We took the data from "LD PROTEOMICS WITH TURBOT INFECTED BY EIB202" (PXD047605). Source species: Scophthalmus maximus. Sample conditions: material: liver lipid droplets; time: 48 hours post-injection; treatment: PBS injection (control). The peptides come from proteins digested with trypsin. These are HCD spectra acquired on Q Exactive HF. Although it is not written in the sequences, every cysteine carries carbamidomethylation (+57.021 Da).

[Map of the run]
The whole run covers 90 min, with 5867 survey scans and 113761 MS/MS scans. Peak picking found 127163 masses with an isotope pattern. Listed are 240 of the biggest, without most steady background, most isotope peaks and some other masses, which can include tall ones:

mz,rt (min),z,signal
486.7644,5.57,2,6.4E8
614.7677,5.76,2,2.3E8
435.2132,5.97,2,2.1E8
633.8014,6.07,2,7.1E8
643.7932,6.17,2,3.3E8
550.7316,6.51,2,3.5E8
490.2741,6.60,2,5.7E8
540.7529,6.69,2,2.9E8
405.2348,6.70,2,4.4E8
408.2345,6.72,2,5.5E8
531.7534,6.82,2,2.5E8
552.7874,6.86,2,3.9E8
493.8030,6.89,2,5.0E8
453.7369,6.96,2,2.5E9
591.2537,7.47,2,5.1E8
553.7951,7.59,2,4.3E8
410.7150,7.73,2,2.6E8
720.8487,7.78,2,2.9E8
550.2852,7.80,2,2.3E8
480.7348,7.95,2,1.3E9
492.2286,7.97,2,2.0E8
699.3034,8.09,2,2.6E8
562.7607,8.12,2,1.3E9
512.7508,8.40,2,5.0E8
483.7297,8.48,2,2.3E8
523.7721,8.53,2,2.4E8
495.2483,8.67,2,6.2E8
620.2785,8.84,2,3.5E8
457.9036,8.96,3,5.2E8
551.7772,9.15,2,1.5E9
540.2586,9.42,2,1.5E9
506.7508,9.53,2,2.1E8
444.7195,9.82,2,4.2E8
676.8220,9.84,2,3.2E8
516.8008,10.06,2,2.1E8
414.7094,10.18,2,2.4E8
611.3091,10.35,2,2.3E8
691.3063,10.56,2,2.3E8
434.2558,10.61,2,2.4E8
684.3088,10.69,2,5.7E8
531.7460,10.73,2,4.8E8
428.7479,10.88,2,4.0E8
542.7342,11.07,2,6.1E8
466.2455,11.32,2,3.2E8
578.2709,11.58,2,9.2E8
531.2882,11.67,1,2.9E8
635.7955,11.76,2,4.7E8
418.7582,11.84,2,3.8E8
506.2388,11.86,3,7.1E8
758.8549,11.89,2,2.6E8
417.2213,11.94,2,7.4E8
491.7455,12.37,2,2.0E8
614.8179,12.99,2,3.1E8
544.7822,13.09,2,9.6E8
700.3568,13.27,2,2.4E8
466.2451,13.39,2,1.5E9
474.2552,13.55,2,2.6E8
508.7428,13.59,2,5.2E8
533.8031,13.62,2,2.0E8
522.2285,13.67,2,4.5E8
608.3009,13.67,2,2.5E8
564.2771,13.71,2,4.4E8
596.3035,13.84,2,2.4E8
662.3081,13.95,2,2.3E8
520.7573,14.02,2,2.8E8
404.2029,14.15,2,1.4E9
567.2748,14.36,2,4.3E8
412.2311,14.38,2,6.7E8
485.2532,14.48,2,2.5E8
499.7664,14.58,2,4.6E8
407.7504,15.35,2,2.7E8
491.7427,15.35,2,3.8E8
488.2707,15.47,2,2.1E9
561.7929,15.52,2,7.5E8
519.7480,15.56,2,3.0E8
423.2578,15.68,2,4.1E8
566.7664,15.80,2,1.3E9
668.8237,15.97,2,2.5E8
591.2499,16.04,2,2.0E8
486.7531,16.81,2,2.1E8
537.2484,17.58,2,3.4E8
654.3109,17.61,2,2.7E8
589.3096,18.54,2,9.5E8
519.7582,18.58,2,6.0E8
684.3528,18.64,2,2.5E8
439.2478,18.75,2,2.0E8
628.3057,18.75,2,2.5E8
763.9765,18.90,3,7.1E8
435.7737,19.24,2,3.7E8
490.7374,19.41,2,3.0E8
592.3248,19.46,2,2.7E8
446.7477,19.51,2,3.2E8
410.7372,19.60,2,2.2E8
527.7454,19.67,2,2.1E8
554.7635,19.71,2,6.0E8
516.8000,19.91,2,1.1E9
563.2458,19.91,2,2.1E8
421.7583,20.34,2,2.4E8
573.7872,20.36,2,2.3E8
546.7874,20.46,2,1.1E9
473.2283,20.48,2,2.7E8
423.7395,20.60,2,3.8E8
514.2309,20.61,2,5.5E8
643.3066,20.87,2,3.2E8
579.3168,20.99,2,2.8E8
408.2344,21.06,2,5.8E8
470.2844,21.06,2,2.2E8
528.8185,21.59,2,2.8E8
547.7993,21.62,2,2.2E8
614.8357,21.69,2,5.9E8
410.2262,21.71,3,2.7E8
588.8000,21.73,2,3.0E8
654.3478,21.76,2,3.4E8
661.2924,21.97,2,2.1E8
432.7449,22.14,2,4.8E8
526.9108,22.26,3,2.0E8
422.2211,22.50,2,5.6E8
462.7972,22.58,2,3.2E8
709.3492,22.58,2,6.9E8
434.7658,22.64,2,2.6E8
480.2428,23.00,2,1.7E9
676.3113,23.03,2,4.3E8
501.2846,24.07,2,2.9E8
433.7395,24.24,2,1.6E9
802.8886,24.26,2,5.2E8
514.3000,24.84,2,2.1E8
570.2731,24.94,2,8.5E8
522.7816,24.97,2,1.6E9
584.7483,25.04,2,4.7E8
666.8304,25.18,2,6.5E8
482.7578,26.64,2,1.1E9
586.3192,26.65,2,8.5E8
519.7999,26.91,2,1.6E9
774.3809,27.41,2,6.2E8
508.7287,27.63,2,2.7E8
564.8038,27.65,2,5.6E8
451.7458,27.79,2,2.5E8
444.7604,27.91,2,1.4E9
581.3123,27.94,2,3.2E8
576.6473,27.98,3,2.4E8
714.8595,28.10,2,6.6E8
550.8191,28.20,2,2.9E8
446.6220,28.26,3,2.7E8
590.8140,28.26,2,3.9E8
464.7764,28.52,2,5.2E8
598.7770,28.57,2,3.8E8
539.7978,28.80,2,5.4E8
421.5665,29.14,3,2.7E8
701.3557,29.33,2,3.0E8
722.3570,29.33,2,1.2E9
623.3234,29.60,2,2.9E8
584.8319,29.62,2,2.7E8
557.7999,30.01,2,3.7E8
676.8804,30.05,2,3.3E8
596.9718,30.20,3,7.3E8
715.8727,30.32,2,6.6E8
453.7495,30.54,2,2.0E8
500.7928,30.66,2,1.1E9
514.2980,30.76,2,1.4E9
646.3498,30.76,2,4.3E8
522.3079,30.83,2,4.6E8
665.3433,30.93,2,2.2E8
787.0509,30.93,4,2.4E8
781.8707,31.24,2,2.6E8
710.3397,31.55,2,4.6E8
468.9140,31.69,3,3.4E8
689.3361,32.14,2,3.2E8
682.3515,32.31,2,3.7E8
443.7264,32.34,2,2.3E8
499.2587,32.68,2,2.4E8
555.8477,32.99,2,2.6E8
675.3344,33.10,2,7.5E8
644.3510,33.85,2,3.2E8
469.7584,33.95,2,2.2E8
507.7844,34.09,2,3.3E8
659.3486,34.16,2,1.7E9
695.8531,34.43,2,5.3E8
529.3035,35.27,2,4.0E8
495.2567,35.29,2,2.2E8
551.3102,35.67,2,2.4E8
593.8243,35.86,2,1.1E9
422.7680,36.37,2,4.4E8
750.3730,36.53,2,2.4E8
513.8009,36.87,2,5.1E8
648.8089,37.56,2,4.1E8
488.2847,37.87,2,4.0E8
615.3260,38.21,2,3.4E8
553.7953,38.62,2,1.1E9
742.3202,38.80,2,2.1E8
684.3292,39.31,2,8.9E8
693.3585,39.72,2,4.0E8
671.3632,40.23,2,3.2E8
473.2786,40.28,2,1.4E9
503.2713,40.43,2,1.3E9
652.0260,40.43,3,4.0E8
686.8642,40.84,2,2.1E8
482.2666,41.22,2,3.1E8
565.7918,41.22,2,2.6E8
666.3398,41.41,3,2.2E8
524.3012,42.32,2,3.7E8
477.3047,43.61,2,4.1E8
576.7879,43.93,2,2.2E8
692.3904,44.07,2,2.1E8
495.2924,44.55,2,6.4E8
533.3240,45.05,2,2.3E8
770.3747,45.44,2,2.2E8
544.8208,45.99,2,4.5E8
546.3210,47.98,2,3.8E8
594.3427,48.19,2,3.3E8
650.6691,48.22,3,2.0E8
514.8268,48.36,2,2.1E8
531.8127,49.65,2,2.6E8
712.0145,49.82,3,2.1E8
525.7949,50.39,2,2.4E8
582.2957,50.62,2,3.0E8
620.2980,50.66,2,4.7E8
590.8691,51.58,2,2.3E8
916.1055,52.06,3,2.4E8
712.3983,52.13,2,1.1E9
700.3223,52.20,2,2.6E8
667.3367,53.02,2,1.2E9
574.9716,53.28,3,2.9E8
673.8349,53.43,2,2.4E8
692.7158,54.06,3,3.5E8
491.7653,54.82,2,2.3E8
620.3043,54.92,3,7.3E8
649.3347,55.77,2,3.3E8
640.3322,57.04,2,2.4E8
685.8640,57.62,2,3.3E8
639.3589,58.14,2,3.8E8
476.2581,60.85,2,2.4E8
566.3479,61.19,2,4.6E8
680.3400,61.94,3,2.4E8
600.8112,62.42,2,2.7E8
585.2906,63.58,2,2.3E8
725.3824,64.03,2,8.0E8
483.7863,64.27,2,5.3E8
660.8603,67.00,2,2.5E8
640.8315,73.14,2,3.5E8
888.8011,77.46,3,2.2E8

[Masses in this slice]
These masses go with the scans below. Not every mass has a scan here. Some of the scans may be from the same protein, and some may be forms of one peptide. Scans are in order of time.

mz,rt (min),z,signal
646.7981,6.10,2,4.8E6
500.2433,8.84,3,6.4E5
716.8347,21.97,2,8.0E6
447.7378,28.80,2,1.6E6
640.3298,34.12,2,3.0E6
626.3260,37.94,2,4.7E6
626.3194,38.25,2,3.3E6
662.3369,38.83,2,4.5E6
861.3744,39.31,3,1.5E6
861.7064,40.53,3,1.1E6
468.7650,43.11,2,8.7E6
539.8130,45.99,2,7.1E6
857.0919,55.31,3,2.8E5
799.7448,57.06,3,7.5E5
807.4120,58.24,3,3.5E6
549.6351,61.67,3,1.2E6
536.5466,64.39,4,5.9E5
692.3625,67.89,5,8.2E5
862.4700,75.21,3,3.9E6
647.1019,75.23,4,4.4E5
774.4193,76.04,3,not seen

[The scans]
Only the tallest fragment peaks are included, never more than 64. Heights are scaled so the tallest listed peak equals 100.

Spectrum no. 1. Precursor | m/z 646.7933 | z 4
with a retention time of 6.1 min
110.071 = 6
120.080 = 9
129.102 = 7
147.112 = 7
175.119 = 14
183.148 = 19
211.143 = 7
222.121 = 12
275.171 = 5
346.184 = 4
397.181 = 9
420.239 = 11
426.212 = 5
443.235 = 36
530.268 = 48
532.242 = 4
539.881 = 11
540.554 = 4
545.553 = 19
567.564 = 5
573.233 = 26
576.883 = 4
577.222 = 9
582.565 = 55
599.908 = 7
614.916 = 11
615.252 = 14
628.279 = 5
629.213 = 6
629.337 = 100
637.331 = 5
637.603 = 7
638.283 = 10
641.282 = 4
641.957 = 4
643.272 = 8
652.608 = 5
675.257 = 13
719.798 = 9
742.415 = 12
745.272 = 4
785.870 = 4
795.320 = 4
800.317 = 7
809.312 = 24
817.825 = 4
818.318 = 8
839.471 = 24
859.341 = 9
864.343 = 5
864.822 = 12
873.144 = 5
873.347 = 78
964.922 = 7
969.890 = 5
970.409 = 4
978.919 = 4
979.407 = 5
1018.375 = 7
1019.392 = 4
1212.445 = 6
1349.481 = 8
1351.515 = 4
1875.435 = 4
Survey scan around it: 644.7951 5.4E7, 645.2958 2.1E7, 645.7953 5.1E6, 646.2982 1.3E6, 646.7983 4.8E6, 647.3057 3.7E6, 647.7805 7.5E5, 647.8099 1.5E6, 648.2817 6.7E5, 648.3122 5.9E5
What each peak is: y1+ +R = 175.119 | y3+ +GN = 346.184 | y4+ +P = 443.235 | y4++ = 222.121 | y5+ +S = 530.268 | y6+ +V = 629.337 | y7+ +I = 742.415 | y8+ +P = 839.471 | y8++ = 420.239 | b6+ = 745.272 | b9+ +SAD = 1018.375 | b11+ +GH = 1212.445 | b12++ +H = 675.257 | b15++ +PGN = 809.312 | b15+++ = 539.881 | b16++ +Q = 873.347 | b16+++ = 582.565 | b17+++ +P = 614.916 | b18+++ +I = 652.608 | y4-NH3+ = 426.212 | b15-H2O++ = 800.317 | b16-H2O++ = 864.343 | b16-NH3++ = 864.822 | b18-NH3++ = 969.890 | internal PI-CO = 183.148 | internal PI = 211.143 | internal PGNQ = 397.181 | H immonium = 110.071 | F immonium = 120.080 | b17+++ isotope = 615.252
Proposed peptides: {"FCGHENSADGHHPGNQPIVSPGNR": 0.99}
Protein: complement subcomponent C1r (SMAX5B_012036, A0A2U9AXS7)

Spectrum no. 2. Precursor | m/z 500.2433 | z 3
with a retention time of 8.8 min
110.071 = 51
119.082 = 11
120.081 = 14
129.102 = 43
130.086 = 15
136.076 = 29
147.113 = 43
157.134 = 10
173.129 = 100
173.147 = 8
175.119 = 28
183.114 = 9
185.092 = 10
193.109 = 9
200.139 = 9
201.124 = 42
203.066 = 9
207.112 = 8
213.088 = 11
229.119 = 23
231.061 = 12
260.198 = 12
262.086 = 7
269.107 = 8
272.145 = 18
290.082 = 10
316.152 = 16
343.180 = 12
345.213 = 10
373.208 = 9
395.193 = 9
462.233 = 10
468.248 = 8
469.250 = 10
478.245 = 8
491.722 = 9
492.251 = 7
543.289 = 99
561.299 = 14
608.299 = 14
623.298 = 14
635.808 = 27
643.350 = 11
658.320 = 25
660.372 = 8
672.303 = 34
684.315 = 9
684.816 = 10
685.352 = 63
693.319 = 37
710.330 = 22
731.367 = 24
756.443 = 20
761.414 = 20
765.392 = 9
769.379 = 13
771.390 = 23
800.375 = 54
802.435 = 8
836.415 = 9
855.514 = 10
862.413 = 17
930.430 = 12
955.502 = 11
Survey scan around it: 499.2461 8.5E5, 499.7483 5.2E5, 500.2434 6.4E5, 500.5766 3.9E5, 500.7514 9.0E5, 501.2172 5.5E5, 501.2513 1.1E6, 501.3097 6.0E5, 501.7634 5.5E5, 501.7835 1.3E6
What each peak is: y1+ +R = 175.119 | y4+ +SAE = 462.233 | y5+ +V = 561.299 | y6+ +V = 660.372 | y7+ +T = 761.414 | y9+ +GH = 955.502 | y9++ = 478.245 | y12++ +DAE = 635.808 | y13++ +D = 693.319 | b2+ +LD = 229.119 | y5-H2O+ = 543.289 | y5-H2O++ = 272.145 | y6-NH3+ = 643.350 | y9-H2O++ = 469.250 | y13-H2O++ = 684.315 | y13-NH3++ = 684.816 | a2+ = 201.124 | a3+ = 316.152 | H immonium = 110.071
Proposed peptides: {"LDDAEGHTVVSAER": 0.99}
Protein: complement subcomponent C1r (SMAX5B_012036, A0A2U9AXS7)

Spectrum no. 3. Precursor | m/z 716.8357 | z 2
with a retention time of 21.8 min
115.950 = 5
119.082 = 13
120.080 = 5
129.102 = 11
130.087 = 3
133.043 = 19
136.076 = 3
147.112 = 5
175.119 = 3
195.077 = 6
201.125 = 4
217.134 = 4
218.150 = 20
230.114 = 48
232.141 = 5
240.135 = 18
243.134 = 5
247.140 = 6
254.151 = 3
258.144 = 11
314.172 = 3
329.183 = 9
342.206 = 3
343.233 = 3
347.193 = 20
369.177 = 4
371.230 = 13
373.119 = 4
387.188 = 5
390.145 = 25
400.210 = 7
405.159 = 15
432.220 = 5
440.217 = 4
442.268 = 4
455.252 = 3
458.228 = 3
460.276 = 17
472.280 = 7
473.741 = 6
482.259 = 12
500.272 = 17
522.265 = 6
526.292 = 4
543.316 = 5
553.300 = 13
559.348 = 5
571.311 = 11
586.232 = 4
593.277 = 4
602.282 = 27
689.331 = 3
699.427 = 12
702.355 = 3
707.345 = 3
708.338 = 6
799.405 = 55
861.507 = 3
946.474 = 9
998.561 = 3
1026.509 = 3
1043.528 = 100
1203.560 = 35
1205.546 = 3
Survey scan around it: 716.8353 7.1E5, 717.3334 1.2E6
What each peak is: y1+ +R = 175.119 | y2+ +G = 232.141 | y4+ +AE = 432.220 | y7+ +GNV = 702.355 | y8+ +P = 799.405 | y8++ = 400.210 | y9+ +F = 946.474 | y9++ = 473.741 | y10+ +P = 1043.528 | y10++ = 522.265 | y11+ +C = 1203.560 | y11++ = 602.282 | b2+ +TQ = 230.114 | b3+ +C = 390.145 | y10-NH3+ = 1026.509 | y11-H2O++ = 593.277 | b3-NH3+ = 373.119 | internal CPF = 405.159 | F immonium = 120.080 | C(cam) immonium = 133.043
Proposed peptides: {"TQCPFPGNVAEGR": 0.99}
Protein: complement subcomponent C1r (SMAX5B_012036, A0A2U9AXS7)

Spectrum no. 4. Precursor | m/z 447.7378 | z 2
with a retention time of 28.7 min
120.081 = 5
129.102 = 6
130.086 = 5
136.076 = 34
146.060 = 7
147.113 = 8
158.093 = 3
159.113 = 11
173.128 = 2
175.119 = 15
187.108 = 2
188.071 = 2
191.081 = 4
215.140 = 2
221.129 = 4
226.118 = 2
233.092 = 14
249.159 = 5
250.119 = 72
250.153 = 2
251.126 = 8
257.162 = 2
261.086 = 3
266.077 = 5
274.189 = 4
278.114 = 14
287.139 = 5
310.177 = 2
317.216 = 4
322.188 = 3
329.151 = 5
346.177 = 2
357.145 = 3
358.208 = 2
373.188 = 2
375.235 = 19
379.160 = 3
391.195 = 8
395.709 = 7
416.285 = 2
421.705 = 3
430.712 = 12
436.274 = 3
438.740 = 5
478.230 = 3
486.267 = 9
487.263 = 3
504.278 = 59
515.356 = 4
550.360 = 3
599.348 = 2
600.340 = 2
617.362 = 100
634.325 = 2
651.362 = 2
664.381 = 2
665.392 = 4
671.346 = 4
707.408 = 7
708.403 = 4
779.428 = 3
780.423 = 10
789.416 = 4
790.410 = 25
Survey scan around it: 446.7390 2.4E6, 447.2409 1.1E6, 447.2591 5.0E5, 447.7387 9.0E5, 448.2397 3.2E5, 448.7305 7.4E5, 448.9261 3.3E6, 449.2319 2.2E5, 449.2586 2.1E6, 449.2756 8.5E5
What each peak is: y1+ +R = 175.119 | y3+ +LS = 375.235 | y4+ +E = 504.278 | y5+ +L = 617.362 | b2+ +YN = 278.114 | b3+ +L = 391.195 | y1-NH3+ = 158.093 | y3-NH3+ = 358.208 | y4-H2O+ = 486.267 | y5-H2O+ = 599.348 | y5-NH3+ = 600.340 | b2-NH3+ = 261.086 | b3-H2O+ = 373.188 | a2+ = 250.119 | Y immonium = 136.076
Proposed peptides: {"YNLELSR": 0.60}

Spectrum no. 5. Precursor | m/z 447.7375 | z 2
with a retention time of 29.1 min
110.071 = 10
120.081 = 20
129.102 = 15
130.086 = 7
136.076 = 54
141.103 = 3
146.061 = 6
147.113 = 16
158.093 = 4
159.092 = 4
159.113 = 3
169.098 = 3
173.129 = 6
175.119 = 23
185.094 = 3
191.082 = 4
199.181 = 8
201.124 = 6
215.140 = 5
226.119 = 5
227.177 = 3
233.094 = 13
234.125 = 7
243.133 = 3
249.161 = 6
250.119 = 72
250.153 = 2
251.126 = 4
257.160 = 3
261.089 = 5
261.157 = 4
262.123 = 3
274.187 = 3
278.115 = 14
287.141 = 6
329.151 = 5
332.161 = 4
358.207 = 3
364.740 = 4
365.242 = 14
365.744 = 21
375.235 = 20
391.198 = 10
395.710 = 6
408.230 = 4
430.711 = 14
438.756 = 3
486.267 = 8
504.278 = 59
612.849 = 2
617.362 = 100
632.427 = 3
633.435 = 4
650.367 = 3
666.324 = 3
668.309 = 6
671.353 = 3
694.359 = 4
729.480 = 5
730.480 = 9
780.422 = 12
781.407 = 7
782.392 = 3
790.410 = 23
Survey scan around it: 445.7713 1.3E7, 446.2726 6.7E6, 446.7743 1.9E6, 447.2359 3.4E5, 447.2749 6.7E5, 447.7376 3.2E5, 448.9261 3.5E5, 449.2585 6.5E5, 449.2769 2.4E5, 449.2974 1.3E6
What each peak is: y1+ +R = 175.119 | y3+ +LS = 375.235 | y4+ +E = 504.278 | y5+ +L = 617.362 | b2+ +YN = 278.115 | b3+ +L = 391.198 | y1-NH3+ = 158.093 | y3-NH3+ = 358.207 | y4-H2O+ = 486.267 | b2-NH3+ = 261.089 | a2+ = 250.119 | internal LS-CO = 173.129 | internal LS = 201.124 | internal LE-CO = 215.140 | internal LE = 243.133 | Y immonium = 136.076
Proposed peptides: {"YNLELSR": 0.60}

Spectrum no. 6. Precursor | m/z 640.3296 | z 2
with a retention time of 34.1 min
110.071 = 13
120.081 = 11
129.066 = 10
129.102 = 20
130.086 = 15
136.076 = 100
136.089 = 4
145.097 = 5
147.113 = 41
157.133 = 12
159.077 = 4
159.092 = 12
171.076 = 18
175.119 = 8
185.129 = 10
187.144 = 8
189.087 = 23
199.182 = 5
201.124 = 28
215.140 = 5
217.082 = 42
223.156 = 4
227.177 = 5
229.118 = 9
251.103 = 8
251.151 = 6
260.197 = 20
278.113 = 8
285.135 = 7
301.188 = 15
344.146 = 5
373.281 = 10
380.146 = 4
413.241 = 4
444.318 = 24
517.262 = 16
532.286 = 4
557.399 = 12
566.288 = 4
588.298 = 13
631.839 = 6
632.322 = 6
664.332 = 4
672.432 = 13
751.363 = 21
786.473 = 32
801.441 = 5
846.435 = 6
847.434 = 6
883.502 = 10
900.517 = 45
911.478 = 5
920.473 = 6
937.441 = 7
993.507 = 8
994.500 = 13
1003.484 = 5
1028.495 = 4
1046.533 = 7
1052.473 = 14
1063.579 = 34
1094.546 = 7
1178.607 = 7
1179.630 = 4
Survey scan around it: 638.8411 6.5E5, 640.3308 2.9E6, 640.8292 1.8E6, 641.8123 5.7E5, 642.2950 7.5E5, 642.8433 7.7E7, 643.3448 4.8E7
What each peak is: y1+ +K = 147.113 | y2+ +I = 260.197 | y3+ +L = 373.281 | y4+ +A = 444.318 | y5+ +I = 557.399 | y6+ +D = 672.432 | y7+ +N = 786.473 | y8+ +N = 900.517 | y9+ +Y = 1063.579 | y10+ +D = 1178.607 | b2+ +TD = 217.082 | b3+ +Y = 380.146 | y1-H2O+ = 129.102 | y1-NH3+ = 130.086 | a2+ = 189.087 | internal IA-CO = 157.133 | internal IA = 185.129 | internal LI-CO = 199.182 | internal DI-CO = 201.124 | internal LI = 227.177 | internal DI = 229.118 | internal YN = 278.113 | internal DIAL = 413.241 | Y immonium = 136.076
Proposed peptides: {"TDYNNDIALIK": 0.99}
Protein: complement subcomponent C1r (SMAX5B_012036, A0A2U9AXS7)

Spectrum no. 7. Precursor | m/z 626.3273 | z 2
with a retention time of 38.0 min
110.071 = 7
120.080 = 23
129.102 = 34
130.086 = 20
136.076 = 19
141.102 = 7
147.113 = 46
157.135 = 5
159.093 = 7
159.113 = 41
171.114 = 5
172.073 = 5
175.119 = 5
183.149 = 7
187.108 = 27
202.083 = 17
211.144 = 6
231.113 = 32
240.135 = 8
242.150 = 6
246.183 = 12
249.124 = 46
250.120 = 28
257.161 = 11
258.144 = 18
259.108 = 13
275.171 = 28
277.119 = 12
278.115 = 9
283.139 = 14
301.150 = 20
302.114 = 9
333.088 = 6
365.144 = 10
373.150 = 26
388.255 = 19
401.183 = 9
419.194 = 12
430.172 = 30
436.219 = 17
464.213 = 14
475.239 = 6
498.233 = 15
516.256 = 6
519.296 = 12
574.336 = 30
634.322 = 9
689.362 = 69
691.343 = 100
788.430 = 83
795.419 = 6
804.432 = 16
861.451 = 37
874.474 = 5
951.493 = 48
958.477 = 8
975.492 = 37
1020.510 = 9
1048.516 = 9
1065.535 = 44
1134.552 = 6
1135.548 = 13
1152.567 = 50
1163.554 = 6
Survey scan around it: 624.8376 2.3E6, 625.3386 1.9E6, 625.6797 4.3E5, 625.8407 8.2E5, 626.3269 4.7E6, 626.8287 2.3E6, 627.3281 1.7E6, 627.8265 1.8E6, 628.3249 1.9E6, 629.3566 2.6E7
What each peak is: y1+ +K = 147.113 | y2+ +Q = 275.171 | y3+ +I = 388.255 | y4+ +W = 574.336 | y5+ +D = 689.362 | y6+ +V = 788.430 | y7+ +Y = 951.493 | y8+ +N = 1065.535 | y9+ +S = 1152.567 | b2+ +VS = 187.108 | b3+ +N = 301.150 | b4+ +Y = 464.213 | y1-H2O+ = 129.102 | y1-NH3+ = 130.086 | y2-H2O+ = 257.161 | y2-NH3+ = 258.144 | y8-NH3+ = 1048.516 | y9-H2O+ = 1134.552 | y9-NH3+ = 1135.548 | b3-H2O+ = 283.139 | a2+ = 159.113 | a4+ = 436.219 | internal SN = 202.083 | internal IQ = 242.150 | internal NY-CO = 250.120 | internal NY = 278.115 | internal DW = 302.114 | internal SNY = 365.144 | internal VDW = 401.183 | Y immonium = 136.076 | W immonium = 159.093
Proposed peptides: {"VSNYVDWIQK": 0.90}
Protein: complement subcomponent C1r (SMAX5B_012036, A0A2U9AXS7)
Looks chimeric with: EFNGLGDCLVK [z=2] - y2+ = 246.183 | b2+ = 277.119 | y4+ = 519.296 | y5+ = 634.322 | y6+ = 691.343 | y7+ = 804.432 | y8+ = 861.451 | y9+ = 975.492

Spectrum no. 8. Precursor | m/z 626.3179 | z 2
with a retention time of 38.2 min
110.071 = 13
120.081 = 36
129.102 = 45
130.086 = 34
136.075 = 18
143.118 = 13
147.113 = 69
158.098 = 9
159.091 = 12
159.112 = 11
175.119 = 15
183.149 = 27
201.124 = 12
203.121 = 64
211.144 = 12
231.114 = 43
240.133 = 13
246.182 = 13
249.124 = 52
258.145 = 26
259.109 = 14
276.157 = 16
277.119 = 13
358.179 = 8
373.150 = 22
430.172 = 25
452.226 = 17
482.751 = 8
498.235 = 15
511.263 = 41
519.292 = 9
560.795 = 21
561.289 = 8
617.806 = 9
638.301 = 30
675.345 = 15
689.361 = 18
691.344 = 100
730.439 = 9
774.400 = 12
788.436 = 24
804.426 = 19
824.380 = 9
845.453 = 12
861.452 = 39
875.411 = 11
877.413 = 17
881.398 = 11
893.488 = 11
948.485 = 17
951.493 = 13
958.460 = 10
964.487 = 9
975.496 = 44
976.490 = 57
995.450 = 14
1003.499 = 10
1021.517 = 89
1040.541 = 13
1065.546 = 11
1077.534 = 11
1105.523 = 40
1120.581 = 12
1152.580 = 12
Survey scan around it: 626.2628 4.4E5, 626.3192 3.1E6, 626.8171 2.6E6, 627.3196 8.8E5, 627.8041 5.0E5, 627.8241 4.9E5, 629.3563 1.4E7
The same precursor as scan 7 and at about the same time. Shared peaks include that scan's y1+, y5+, y6+, y7+, y8+ and y9+.
What each peak is: y1+ +K = 147.113 | y5+ = 689.361 | y6+ +V = 788.436 | y7+ +Y = 951.493 | y8+ +N = 1065.546 | y9+ +S = 1152.580 | b9+ = 1105.523 | y1-H2O+ = 129.102 | y1-NH3+ = 130.086 | y2-NH3+ = 258.145 | a2+ = 159.112 | a9+ = 1077.534 | precursor-NH3++ = 617.806 | Y immonium = 136.075 | W immonium = 159.091
Proposed peptides: {"VSNYVDWIQK": 0.90}
Protein: complement subcomponent C1r (SMAX5B_012036, A0A2U9AXS7)
Looks chimeric with: EFNGLGDCLVK [z=2] - y2+ = 246.182 | b2+ = 277.119 | y4+ = 519.292 | y6+ = 691.344 | y7+ = 804.426 | y8+ = 861.452 | y9+ = 975.496

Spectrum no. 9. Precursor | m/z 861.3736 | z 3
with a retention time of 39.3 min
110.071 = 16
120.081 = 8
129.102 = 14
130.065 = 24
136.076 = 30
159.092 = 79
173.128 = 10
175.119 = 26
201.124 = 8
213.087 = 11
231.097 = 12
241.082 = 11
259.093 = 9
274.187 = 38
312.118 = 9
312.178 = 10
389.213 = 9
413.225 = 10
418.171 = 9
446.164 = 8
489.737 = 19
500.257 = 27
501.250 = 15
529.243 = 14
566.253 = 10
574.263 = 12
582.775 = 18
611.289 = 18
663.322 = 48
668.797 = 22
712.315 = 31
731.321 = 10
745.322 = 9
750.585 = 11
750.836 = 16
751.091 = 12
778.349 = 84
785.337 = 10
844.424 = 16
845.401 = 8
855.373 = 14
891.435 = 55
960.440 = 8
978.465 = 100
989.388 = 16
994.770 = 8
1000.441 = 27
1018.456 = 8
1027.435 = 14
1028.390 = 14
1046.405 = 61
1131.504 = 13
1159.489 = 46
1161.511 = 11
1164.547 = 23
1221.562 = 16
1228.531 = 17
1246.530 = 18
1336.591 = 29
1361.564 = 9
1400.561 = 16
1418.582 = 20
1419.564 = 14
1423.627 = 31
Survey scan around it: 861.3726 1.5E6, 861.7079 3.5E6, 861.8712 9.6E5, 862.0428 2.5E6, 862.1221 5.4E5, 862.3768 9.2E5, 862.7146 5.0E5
What each peak is: y1+ +R = 175.119 | y2+ +H = 312.178 | y3+ +T = 413.225 | y4+ +S = 500.257 | y5+ +Y = 663.322 | y6+ +D = 778.349 | y7+ +L = 891.435 | y8+ +S = 978.465 | y8++ = 489.737 | y9+ +W = 1164.547 | y9++ = 582.775 | y10+ +G = 1221.562 | y10++ = 611.289 | y11+ +N[Deamidated] = 1336.591 | y11++ = 668.797 | y12+ +S = 1423.627 | y12++ = 712.315 | y18++ = 1027.435 | y20+++ +YH = 785.337 | b4+ = 529.243 | b6+ +TD = 745.322 | b8+ +DE = 989.388 | b9+ +G = 1046.405 | b10+ +L = 1159.489 | b11+ +S = 1246.530 | b12+ +N[Deamidated] = 1361.564 | b13+ +G = 1418.582 | y8-H2O+ = 960.440 | y9-NH3++ = 574.263 | b9-H2O+ = 1028.390 | b11-H2O+ = 1228.531 | b13-H2O+ = 1400.561 | a2+ = 201.124 | a4+ = 501.250 | a10+ = 1131.504 | precursor-H2O+++ = 855.373 | internal SN[Deamidated]GW = 446.164 | H immonium = 110.071 | Y immonium = 136.076 | W immonium = 159.092
Proposed peptides: {"LDYHTDDEGLSN[Deamidated]GWSLDYSTHR": 0.99}
Protein: complement subcomponent C1r (SMAX5B_012036, A0A2U9AXS7)

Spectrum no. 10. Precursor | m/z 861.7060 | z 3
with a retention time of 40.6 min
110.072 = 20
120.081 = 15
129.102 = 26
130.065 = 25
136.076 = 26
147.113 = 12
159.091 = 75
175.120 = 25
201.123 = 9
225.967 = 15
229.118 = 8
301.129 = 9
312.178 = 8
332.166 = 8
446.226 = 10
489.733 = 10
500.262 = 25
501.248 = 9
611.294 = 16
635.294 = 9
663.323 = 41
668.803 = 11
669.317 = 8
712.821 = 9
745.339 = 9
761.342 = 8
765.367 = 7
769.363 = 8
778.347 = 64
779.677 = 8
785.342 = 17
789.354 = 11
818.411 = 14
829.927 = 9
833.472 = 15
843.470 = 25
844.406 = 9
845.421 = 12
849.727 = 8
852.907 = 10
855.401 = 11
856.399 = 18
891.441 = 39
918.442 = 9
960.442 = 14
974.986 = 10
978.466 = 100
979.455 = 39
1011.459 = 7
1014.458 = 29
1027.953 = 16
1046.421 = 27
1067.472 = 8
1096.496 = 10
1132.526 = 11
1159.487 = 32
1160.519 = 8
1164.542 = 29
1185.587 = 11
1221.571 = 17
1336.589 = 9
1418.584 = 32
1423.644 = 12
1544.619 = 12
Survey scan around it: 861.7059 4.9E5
What each peak is: y1+ +R = 175.120 | y2+ +H = 312.178 | y4+ +ST = 500.262 | y5+ +Y = 663.323 | y5++ = 332.166 | y6+ +D = 778.347 | y7+ +L = 891.441 | y7++ = 446.226 | y8+ +S = 978.466 | y8++ = 489.733 | y9+ +W = 1164.542 | y10+ +G = 1221.571 | y10++ = 611.294 | y11+ +N[Deamidated] = 1336.589 | y11++ = 668.803 | y12+ +S = 1423.644 | y20+++ = 785.342 | b2+ +LD = 229.118 | b9+ = 1046.421 | b10+ +L = 1159.487 | b13+ +SN[Deamidated]G = 1418.584 | y8-H2O+ = 960.442 | a2+ = 201.123 | internal YH = 301.129 | H immonium = 110.072 | Y immonium = 136.076 | W immonium = 159.091
Proposed peptides: {"LDYHTDDEGLSN[Deamidated]GWSLDYSTHR selected as M+1": 0.90}
Protein: complement subcomponent C1r (SMAX5B_012036, A0A2U9AXS7)

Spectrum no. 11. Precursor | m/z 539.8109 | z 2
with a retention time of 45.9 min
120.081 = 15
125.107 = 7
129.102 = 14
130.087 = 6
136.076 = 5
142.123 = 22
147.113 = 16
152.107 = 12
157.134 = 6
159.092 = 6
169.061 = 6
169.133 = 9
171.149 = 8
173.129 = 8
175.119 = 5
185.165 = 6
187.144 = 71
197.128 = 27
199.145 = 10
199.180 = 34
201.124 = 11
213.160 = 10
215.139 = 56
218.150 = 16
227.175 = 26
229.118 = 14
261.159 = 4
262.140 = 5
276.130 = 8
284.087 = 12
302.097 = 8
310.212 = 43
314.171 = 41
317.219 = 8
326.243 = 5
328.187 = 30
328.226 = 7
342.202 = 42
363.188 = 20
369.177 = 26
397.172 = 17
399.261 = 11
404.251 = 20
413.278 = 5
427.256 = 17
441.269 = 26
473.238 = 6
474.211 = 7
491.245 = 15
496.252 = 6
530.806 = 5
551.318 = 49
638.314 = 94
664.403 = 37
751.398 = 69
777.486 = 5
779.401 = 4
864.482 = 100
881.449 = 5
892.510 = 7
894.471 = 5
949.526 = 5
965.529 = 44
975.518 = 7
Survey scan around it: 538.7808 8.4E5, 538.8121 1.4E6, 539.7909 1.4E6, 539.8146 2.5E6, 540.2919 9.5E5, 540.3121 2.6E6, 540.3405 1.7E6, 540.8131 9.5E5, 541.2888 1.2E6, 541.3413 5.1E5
What each peak is: y1+ +K = 147.113 | y2+ +D = 262.140 | y3+ +T = 363.188 | y4+ +Q = 491.245 | y5+ +F = 638.314 | y6+ +I = 751.398 | y7+ +L = 864.482 | y8+ +T = 965.529 | b2+ +LT = 215.139 | b3+ +L = 328.226 | y1-H2O+ = 129.102 | y1-NH3+ = 130.087 | y4-H2O+ = 473.238 | b2-H2O+ = 197.128 | b3-H2O+ = 310.212 | a2+ = 187.144 | precursor-H2O++ = 530.806 | internal LI-CO = 199.180 | internal LI = 227.175 | internal IF = 261.159 | F immonium = 120.081
Proposed peptides: {"LTLIFQTDK": 0.99}
Protein: complement subcomponent C1r (SMAX5B_012036, A0A2U9AXS7)
Looks chimeric with: EGDLLFSVAK [z=2] - y2+ = 218.150 | b3+ = 302.097 | y3+ = 317.219 | y4+ = 404.251 | y5+ = 551.318 | y6+ = 664.403 | y7+ = 777.486 | y8+ = 892.510

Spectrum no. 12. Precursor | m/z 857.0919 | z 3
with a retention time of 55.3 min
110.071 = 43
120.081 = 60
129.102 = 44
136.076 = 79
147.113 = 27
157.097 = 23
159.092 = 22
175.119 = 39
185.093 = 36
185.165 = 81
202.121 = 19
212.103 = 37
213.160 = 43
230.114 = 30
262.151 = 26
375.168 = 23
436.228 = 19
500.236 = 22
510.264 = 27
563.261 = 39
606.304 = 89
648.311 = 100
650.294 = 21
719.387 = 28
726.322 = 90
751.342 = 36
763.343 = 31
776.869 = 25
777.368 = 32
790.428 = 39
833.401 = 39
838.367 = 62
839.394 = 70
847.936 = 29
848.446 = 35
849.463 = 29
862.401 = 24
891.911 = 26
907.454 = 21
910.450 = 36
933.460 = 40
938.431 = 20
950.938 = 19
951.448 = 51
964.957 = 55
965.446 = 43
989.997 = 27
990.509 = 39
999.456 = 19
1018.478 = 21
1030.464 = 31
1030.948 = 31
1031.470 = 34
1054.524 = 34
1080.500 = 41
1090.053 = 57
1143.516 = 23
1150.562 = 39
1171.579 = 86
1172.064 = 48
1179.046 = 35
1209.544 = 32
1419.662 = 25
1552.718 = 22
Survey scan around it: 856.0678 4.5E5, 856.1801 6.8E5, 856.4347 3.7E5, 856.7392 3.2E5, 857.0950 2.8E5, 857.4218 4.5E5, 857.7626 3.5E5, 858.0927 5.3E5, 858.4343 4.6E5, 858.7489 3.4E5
What each peak is: y1+ +R = 175.119 | y2+ +S = 262.151 | y4+ +WD = 563.261 | y5+ +S = 650.294 | y6+ +T = 751.342 | y7+ +S = 838.367 | y8+ +L = 951.448 | y9+ +E = 1080.500 | y10+ +E = 1209.544 | y12+ +PI = 1419.662 | y21++ = 1179.046 | b2+ +VI = 213.160 | b11+ = 1150.562 | y8-H2O+ = 933.460 | a2+ = 185.165 | internal TSW = 375.168 | internal IGQH = 436.228 | H immonium = 110.071 | W immonium = 159.092
Proposed peptides: {"VIGCIGQHVGEPIEELSTSWDSR": 0.90}
Protein: WD repeat-containing protein 55 (wdr55, A0A2U9B062)

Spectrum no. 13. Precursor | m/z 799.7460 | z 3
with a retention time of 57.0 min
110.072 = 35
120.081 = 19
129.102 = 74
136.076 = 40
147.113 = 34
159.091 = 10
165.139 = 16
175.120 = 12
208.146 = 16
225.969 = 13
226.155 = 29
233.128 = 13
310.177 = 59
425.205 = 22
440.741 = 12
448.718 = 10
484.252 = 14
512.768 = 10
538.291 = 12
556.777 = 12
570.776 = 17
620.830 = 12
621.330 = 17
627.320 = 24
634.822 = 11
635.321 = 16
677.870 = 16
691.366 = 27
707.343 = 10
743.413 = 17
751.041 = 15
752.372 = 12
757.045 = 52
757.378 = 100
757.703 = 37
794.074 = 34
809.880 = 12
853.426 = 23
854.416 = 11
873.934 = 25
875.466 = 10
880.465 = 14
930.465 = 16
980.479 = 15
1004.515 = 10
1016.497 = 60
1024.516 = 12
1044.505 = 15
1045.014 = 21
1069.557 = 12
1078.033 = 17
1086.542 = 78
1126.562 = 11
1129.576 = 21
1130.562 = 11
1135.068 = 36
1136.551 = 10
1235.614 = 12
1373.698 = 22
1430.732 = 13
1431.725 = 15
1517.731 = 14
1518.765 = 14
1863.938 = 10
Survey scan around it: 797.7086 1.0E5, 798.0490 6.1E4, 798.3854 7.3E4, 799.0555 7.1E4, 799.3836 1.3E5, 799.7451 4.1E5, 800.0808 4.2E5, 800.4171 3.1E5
What each peak is: y1+ +K = 147.113 | y2+ +Y = 310.177 | y3+ +D = 425.205 | y4+ +L = 538.291 | y7+ +SDI = 853.426 | y8+ +Y = 1016.497 | y9+ +I = 1129.576 | y11+ +PF = 1373.698 | y12+ +G = 1430.732 | y13+ +S = 1517.731 | y19++ = 1086.542 | y20++ +P = 1135.068 | y20+++ = 757.045 | b2+ +KP = 226.155 | b7+ = 743.413 | b8+ +H = 880.465 | b8++ = 440.741 | b9++ +S = 484.252 | b10+ +G = 1024.516 | b10++ = 512.768 | b12++ +PF = 634.822 | b13++ +I = 691.366 | b16++ +YSD = 873.934 | b17++ +I = 930.465 | b19++ +LD = 1044.505 | y1-H2O+ = 129.102 | y9-NH3++ = 556.777 | y12-NH3++ = 707.343 | y19-NH3++ = 1078.033 | y20-NH3++ = 1126.562 | b2-H2O+ = 208.146 | precursor-NH3+++ = 794.074 | H immonium = 110.072 | F immonium = 120.081 | Y immonium = 136.076 | b12++ isotope = 635.321 | y20+++ isotope = 757.378 | b19++ isotope = 1045.014 | y12+ isotope = 1431.725
Proposed peptides: {"KPPSSVFHSGPFIYSDILDYK": 0.99}
Protein: L-threonine 3-dehydrogenase, mitochondrial (F2P81_024118, A0A6A4RTY1)

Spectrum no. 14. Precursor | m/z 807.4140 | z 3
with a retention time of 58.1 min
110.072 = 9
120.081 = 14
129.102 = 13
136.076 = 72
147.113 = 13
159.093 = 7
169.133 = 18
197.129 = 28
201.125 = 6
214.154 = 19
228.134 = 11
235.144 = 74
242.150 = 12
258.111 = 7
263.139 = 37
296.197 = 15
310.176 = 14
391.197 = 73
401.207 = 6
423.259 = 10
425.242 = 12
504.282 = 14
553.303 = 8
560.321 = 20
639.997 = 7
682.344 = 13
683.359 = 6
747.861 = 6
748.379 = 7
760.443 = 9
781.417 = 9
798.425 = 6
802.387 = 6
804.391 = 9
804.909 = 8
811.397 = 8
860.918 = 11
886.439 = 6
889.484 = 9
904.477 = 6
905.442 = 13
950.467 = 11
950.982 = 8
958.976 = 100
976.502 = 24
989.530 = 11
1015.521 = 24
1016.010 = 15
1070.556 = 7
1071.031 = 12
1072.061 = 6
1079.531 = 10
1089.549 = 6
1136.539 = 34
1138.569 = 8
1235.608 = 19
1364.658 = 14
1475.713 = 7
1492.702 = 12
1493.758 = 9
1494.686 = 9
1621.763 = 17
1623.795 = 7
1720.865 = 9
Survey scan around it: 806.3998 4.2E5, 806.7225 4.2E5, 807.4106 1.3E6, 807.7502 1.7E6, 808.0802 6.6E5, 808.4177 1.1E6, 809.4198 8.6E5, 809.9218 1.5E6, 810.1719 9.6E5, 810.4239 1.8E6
What each peak is: y1+ +K = 147.113 | y2+ +Y = 310.176 | y3+ +L = 423.259 | y4+ +H = 560.321 | y6+ +SI = 760.443 | y7+ +E = 889.484 | y8+ +S = 976.502 | y9+ +C = 1136.539 | y10+ +V = 1235.608 | y11+ +E = 1364.658 | y12+ +Q = 1492.702 | y13+ +E = 1621.763 | y14++ +V = 860.918 | y16++ +PV = 958.976 | y17++ +L = 1015.521 | y18++ +Q = 1079.531 | b2+ +YV = 263.139 | b3+ +Q = 391.197 | b4+ +L = 504.282 | y1-H2O+ = 129.102 | y12-NH3+ = 1475.713 | y13-H2O++ = 802.387 | y16-NH3++ = 950.467 | y18-H2O++ = 1070.556 | y18-NH3++ = 1071.031 | a2+ = 235.144 | internal PV-CO = 169.133 | internal PV = 197.129 | internal SI = 201.125 | internal QL-CO = 214.154 | internal VQ = 228.134 | internal QL = 242.150 | internal EQ = 258.111 | internal PVV = 296.197 | internal PVVE = 425.242 | internal PVVEQE = 682.344 | H immonium = 110.072 | Y immonium = 136.076
Proposed peptides: {"YVQLPVVEQEVCSESIHLYK": 0.99}
Protein: complement subcomponent C1r (SMAX5B_012036, A0A2U9AXS7)

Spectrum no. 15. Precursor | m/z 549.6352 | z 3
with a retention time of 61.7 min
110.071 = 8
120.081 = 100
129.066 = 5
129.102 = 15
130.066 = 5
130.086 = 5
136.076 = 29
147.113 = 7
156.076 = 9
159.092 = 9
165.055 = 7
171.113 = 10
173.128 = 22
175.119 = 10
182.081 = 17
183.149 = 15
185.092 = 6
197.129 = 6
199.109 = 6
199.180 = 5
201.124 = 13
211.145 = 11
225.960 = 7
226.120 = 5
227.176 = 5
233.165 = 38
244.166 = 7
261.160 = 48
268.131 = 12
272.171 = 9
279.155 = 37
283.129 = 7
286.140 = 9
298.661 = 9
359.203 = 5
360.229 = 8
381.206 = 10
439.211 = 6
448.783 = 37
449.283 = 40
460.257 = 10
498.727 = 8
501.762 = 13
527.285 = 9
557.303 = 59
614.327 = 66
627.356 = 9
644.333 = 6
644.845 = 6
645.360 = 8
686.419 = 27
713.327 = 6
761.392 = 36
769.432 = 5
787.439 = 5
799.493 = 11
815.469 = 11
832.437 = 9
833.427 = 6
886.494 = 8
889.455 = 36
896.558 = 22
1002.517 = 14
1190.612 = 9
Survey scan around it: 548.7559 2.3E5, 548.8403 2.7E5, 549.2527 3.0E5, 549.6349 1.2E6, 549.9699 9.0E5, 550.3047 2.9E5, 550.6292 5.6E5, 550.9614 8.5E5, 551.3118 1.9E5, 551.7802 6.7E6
What each peak is: y1+ +R = 175.119 | y2+ +P = 272.171 | y3+ +S = 359.203 | y4+ +T = 460.257 | y5+ +P = 557.303 | y5++ = 279.155 | y6+ +G = 614.327 | y7+ +F = 761.392 | y7++ = 381.206 | y8+ +A = 832.437 | y9+ +G = 889.455 | y10+ +I = 1002.517 | y12+ +ST = 1190.612 | y13++ +P = 644.333 | b2+ +LF = 261.160 | b3+ +V = 360.229 | b6+ +PST = 645.360 | b8+ +IG = 815.469 | b9+ +A = 886.494 | y6-H2O++ = 298.661 | b6-H2O+ = 627.356 | a2+ = 233.165 | internal GA = 129.066 | internal IG = 171.113 | internal PS = 185.092 | internal VP = 197.129 | internal PT = 199.109 | internal PST-H2O = 268.131 | internal PST = 286.140 | internal PSTIGA = 527.285 | F immonium = 120.081
Proposed peptides: {"LFVPSTIGAFGPTSPR": 0.99}
Protein: L-threonine 3-dehydrogenase, mitochondrial (F2P81_024118, A0A6A4RTY1)

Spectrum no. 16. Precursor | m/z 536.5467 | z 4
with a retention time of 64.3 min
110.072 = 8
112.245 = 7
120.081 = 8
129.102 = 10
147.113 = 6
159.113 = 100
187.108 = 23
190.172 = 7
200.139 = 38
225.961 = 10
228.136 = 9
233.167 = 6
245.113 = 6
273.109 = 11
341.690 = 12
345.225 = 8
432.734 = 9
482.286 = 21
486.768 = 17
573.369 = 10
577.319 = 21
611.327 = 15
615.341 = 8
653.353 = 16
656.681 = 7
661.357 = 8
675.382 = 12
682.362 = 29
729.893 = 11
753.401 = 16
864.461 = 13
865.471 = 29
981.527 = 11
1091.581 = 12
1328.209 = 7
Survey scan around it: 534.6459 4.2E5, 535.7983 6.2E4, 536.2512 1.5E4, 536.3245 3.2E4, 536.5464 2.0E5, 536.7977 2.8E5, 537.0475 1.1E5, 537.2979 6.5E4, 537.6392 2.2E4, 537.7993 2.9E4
What each peak is: y3+ +GLR = 345.225 | y4+ +H = 482.286 | y5+ +E = 611.327 | y6+ +A = 682.362 | y6++ = 341.690 | y7+ +A = 753.401 | y9+ +DI = 981.527 | y12++ +NIL = 661.357 | y13++ +H = 729.893 | y16++ +TGL = 865.471 | y16+++ = 577.319 | b2+ +SV = 187.108 | a2+ = 159.113 | internal NI-CO = 200.139 | internal NI = 228.136 | H immonium = 110.072
Proposed peptides: {"SVNITGLHNILDIAAEHGLR": 0.99}
Protein: L-threonine 3-dehydrogenase, mitochondrial (F2P81_024118, A0A6A4RTY1)

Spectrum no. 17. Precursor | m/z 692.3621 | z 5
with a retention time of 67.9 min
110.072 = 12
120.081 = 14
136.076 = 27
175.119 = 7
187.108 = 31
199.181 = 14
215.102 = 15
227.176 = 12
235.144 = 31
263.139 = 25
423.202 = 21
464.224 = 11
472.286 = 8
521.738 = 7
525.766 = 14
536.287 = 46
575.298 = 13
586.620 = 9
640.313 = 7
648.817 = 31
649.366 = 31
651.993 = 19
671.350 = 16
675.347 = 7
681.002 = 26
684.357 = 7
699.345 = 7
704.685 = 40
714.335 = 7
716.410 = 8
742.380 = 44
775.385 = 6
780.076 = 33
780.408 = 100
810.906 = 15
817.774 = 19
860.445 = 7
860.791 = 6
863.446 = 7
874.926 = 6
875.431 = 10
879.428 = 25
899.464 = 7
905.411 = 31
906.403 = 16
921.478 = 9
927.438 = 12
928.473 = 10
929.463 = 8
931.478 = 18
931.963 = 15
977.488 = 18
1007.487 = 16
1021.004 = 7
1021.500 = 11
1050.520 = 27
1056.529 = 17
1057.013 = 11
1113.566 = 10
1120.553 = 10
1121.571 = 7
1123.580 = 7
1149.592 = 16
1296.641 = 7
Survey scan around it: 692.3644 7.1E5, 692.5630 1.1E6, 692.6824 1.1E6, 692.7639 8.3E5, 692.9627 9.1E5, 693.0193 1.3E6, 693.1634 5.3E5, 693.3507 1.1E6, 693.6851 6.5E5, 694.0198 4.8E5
What each peak is: y1+ +R = 175.119 | y8+ = 905.411 | y9++ +H = 521.738 | y14++ = 775.385 | y15++ +A = 810.906 | y16+++ +H = 586.620 | y18++ +PV = 977.488 | y18+++ = 651.993 | y19++ +S = 1021.004 | y19+++ = 681.002 | y20++ +A = 1056.529 | y20+++ = 704.685 | y21+++ +L = 742.380 | y22+++ +L = 780.076 | y23+++ +I = 817.774 | y24+++ +Q = 860.445 | b2+ +VY = 263.139 | b8+ = 879.428 | b9+ +Q = 1007.487 | a2+ = 235.144 | internal SV = 187.108 | internal IL-CO = 199.181 | internal IL = 227.176 | H immonium = 110.072 | Y immonium = 136.076 | y19++ isotope = 1021.500
Proposed peptides: {"VYMGLTDVQILLASPVHAASVHIHPGYDNPSR": 0.90}
Protein: complement subcomponent C1r (SMAX5B_012036, A0A2U9AXS7)
Looks chimeric with: DVIQNHLTEVM[Oxidation]MLLTM[Oxidation]R [z=3] - b2+ = 215.102 | y3+ = 423.202 | y4+ = 536.287 | y5+ = 649.366 | y6+ = 780.408 | b8+ = 921.478 | b9+ = 1050.520 | b10+ = 1149.592

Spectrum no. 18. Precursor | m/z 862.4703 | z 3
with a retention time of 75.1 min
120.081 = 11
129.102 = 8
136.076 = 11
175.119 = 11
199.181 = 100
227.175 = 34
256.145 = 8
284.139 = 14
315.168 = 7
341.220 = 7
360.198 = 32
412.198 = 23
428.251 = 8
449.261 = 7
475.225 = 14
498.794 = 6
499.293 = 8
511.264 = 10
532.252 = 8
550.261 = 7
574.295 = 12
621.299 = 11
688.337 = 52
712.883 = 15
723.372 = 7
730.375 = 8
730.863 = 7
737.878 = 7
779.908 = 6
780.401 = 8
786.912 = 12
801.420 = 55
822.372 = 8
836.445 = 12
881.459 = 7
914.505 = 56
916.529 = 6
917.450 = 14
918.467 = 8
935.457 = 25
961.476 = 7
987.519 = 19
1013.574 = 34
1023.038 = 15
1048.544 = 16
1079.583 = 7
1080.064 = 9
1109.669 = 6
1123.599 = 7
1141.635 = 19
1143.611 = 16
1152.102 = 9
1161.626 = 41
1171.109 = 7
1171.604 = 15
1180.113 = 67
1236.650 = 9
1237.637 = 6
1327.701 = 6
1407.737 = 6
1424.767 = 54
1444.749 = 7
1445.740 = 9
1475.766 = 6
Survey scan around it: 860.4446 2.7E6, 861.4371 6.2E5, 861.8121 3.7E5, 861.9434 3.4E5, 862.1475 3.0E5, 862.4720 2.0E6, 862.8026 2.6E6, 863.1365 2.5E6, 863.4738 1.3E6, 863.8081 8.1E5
What each peak is: y1+ +R = 175.119 | y3+ +GQ = 360.198 | y4+ +D = 475.225 | y5+ +V = 574.295 | y6+ +N = 688.337 | y7+ +L = 801.420 | y8+ +L = 914.505 | y9+ +V = 1013.574 | y10+ +Q = 1141.635 | y11+ +W = 1327.701 | y12+ +P = 1424.767 | y12++ = 712.883 | y17++ = 987.519 | y18++ +A = 1023.038 | y19++ +I = 1079.583 | y22++ +GGS = 1180.113 | y23++ +I = 1236.650 | b2+ +II = 227.175 | b4+ +GG = 341.220 | b5+ +S = 428.251 | b11+ = 1048.544 | b12+ +I = 1161.626 | b14+ +PW = 1444.749 | b15++ +Q = 786.912 | b16++ +V = 836.445 | y12-NH3+ = 1407.737 | y22-H2O++ = 1171.109 | y22-NH3++ = 1171.604 | b12-H2O+ = 1143.611 | a2+ = 199.181 | internal PW-CO = 256.145 | internal PW = 284.139 | internal IGGS = 315.168 | internal PWQ = 412.198 | internal PWQV = 511.264 | internal PDHSI = 550.261 | b14+ isotope = 1445.740
Proposed peptides: {"IIGGSIAPDHSIPWQVLLNVDGQR": 0.99}
Protein: complement subcomponent C1r (SMAX5B_012036, A0A2U9AXS7)

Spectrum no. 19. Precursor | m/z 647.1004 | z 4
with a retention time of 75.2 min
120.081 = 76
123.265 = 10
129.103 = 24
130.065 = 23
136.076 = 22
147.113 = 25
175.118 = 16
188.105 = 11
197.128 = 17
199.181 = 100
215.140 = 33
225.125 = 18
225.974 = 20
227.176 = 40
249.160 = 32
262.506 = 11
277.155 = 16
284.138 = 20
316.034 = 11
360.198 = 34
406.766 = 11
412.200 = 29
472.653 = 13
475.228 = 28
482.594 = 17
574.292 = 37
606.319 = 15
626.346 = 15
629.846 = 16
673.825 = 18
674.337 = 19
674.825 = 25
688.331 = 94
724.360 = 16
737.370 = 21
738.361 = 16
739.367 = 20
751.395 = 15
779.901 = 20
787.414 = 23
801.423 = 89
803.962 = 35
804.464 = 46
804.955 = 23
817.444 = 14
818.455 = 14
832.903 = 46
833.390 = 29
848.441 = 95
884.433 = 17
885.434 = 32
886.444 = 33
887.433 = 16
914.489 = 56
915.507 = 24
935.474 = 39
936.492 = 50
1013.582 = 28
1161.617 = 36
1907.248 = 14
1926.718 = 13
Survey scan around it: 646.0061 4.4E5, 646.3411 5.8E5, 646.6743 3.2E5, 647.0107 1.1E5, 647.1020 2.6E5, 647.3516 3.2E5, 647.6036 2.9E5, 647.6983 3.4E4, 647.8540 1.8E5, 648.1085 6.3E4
Same neutral mass as scan 18, at another charge and at about the same time. The peaks in common include scan 18's y1+, y3+, y4+, y5+, y6+, y7+, y8+ and y9+.
What each peak is: y1+ +R = 175.118 | y3+ +GQ = 360.198 | y4+ +D = 475.228 | y5+ +V = 574.292 | y6+ +N = 688.331 | y7+ +L = 801.423 | y8+ +L = 914.489 | y9+ +V = 1013.582 | b2+ +II = 227.176 | b12+ = 1161.617 | b13++ +P = 629.846 | a2+ = 199.181 | internal PWQ = 412.200
Proposed peptides: {"IIGGSIAPDHSIPWQVLLNVDGQR": 0.90}
Protein: complement subcomponent C1r (SMAX5B_012036, A0A2U9AXS7)

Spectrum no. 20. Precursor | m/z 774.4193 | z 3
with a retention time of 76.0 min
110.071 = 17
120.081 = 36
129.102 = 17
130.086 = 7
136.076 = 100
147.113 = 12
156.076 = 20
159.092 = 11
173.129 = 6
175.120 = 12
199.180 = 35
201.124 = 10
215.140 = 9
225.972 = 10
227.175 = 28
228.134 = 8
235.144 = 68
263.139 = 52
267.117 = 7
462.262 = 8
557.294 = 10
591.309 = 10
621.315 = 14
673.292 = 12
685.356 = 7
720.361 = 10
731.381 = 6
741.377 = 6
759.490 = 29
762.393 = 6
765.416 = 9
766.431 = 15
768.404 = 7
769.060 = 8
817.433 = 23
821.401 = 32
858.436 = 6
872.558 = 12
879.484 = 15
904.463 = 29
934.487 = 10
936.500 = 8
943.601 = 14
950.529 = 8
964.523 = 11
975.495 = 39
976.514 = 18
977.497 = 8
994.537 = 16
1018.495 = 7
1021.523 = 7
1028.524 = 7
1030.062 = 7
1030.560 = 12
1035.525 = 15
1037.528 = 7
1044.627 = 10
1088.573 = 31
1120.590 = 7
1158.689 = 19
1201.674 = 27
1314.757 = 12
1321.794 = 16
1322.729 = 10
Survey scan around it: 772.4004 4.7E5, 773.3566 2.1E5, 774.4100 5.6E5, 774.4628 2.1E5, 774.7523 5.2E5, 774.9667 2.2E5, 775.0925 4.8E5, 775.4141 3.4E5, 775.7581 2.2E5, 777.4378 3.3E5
What each peak is: y1+ +H = 156.076 | y6+ = 621.315 | y8+ +PV = 817.433 | y9+ +S = 904.463 | y10+ +A = 975.495 | y11+ +L = 1088.573 | y12+ +L = 1201.674 | y13+ +I = 1314.757 | y17++ = 879.484 | y19++ +GL = 964.523 | y20++ +M = 1030.062 | b2+ +VY = 263.139 | b10+ = 1120.590 | y20-NH3++ = 1021.523 | a2+ = 235.144 | precursor-H2O+++ = 768.404 | internal IL-CO = 199.180 | internal LT = 215.140 | internal IL = 227.175 | internal VQ = 228.134 | H immonium = 110.071 | Y immonium = 136.076 | y20++ isotope = 1030.560
Proposed peptides: {"VYMGLTDVQILLASPVHAASVH": 0.99}
Protein: complement subcomponent C1r (SMAX5B_012036, A0A2U9AXS7)

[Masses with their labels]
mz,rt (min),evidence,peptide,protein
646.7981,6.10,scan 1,FCGHENSADGHHPGNQPIVSPGNR,complement subcomponent C1r (A0A2U9AXS7)
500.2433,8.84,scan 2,LDDAEGHTVVSAER,complement subcomponent C1r (A0A2U9AXS7)
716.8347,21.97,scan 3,TQCPFPGNVAEGR,complement subcomponent C1r (A0A2U9AXS7)
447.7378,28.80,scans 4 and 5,YNLELSR (uncertain),-
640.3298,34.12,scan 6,TDYNNDIALIK,complement subcomponent C1r (A0A2U9AXS7)
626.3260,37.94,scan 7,VSNYVDWIQK,complement subcomponent C1r (A0A2U9AXS7)
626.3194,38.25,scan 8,VSNYVDWIQK,complement subcomponent C1r (A0A2U9AXS7)
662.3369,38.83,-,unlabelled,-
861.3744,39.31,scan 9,LDYHTDDEGLSN[Deamidated]GWSLDYSTHR,complement subcomponent C1r (A0A2U9AXS7)
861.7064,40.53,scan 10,LDYHTDDEGLSN[Deamidated]GWSLDYSTHR selected as M+1,complement subcomponent C1r (A0A2U9AXS7)
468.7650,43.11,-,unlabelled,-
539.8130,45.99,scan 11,LTLIFQTDK,complement subcomponent C1r (A0A2U9AXS7)
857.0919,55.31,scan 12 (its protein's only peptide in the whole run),VIGCIGQHVGEPIEELSTSWDSR,wdr55 (rests on one peptide)
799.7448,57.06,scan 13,KPPSSVFHSGPFIYSDILDYK,"L-threonine 3-dehydrogenase, mitochondrial (A0A6A4RTY1)"
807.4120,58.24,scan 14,YVQLPVVEQEVCSESIHLYK,complement subcomponent C1r (A0A2U9AXS7)
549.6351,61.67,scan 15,LFVPSTIGAFGPTSPR,"L-threonine 3-dehydrogenase, mitochondrial (A0A6A4RTY1)"
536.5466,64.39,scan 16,SVNITGLHNILDIAAEHGLR,"L-threonine 3-dehydrogenase, mitochondrial (A0A6A4RTY1)"
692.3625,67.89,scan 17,VYMGLTDVQILLASPVHAASVHIHPGYDNPSR,complement subcomponent C1r (A0A2U9AXS7)
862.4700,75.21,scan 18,IIGGSIAPDHSIPWQVLLNVDGQR,complement subcomponent C1r (A0A2U9AXS7)
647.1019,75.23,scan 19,IIGGSIAPDHSIPWQVLLNVDGQR,complement subcomponent C1r (A0A2U9AXS7)
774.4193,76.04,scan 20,VYMGLTDVQILLASPVHAASVH,complement subcomponent C1r (A0A2U9AXS7)

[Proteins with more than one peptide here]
- Scans 1, 2, 3, 6, 7, 8, 9, 10, 11, 14, 17, 18, 19 and 20: 11 peptides of complement subcomponent C1r (SMAX5B_012036, A0A2U9AXS7). These scans cover residues 116-148, 311-345, 482-505, 537-579, 630-649, 715-724 and 952-965 of its 1148 residues.
- Scans 13, 15 and 16: 3 peptides of L-threonine 3-dehydrogenase, mitochondrial (F2P81_024118, A0A6A4RTY1). These scans cover residues 637-657 and 691-726 of its 919 residues.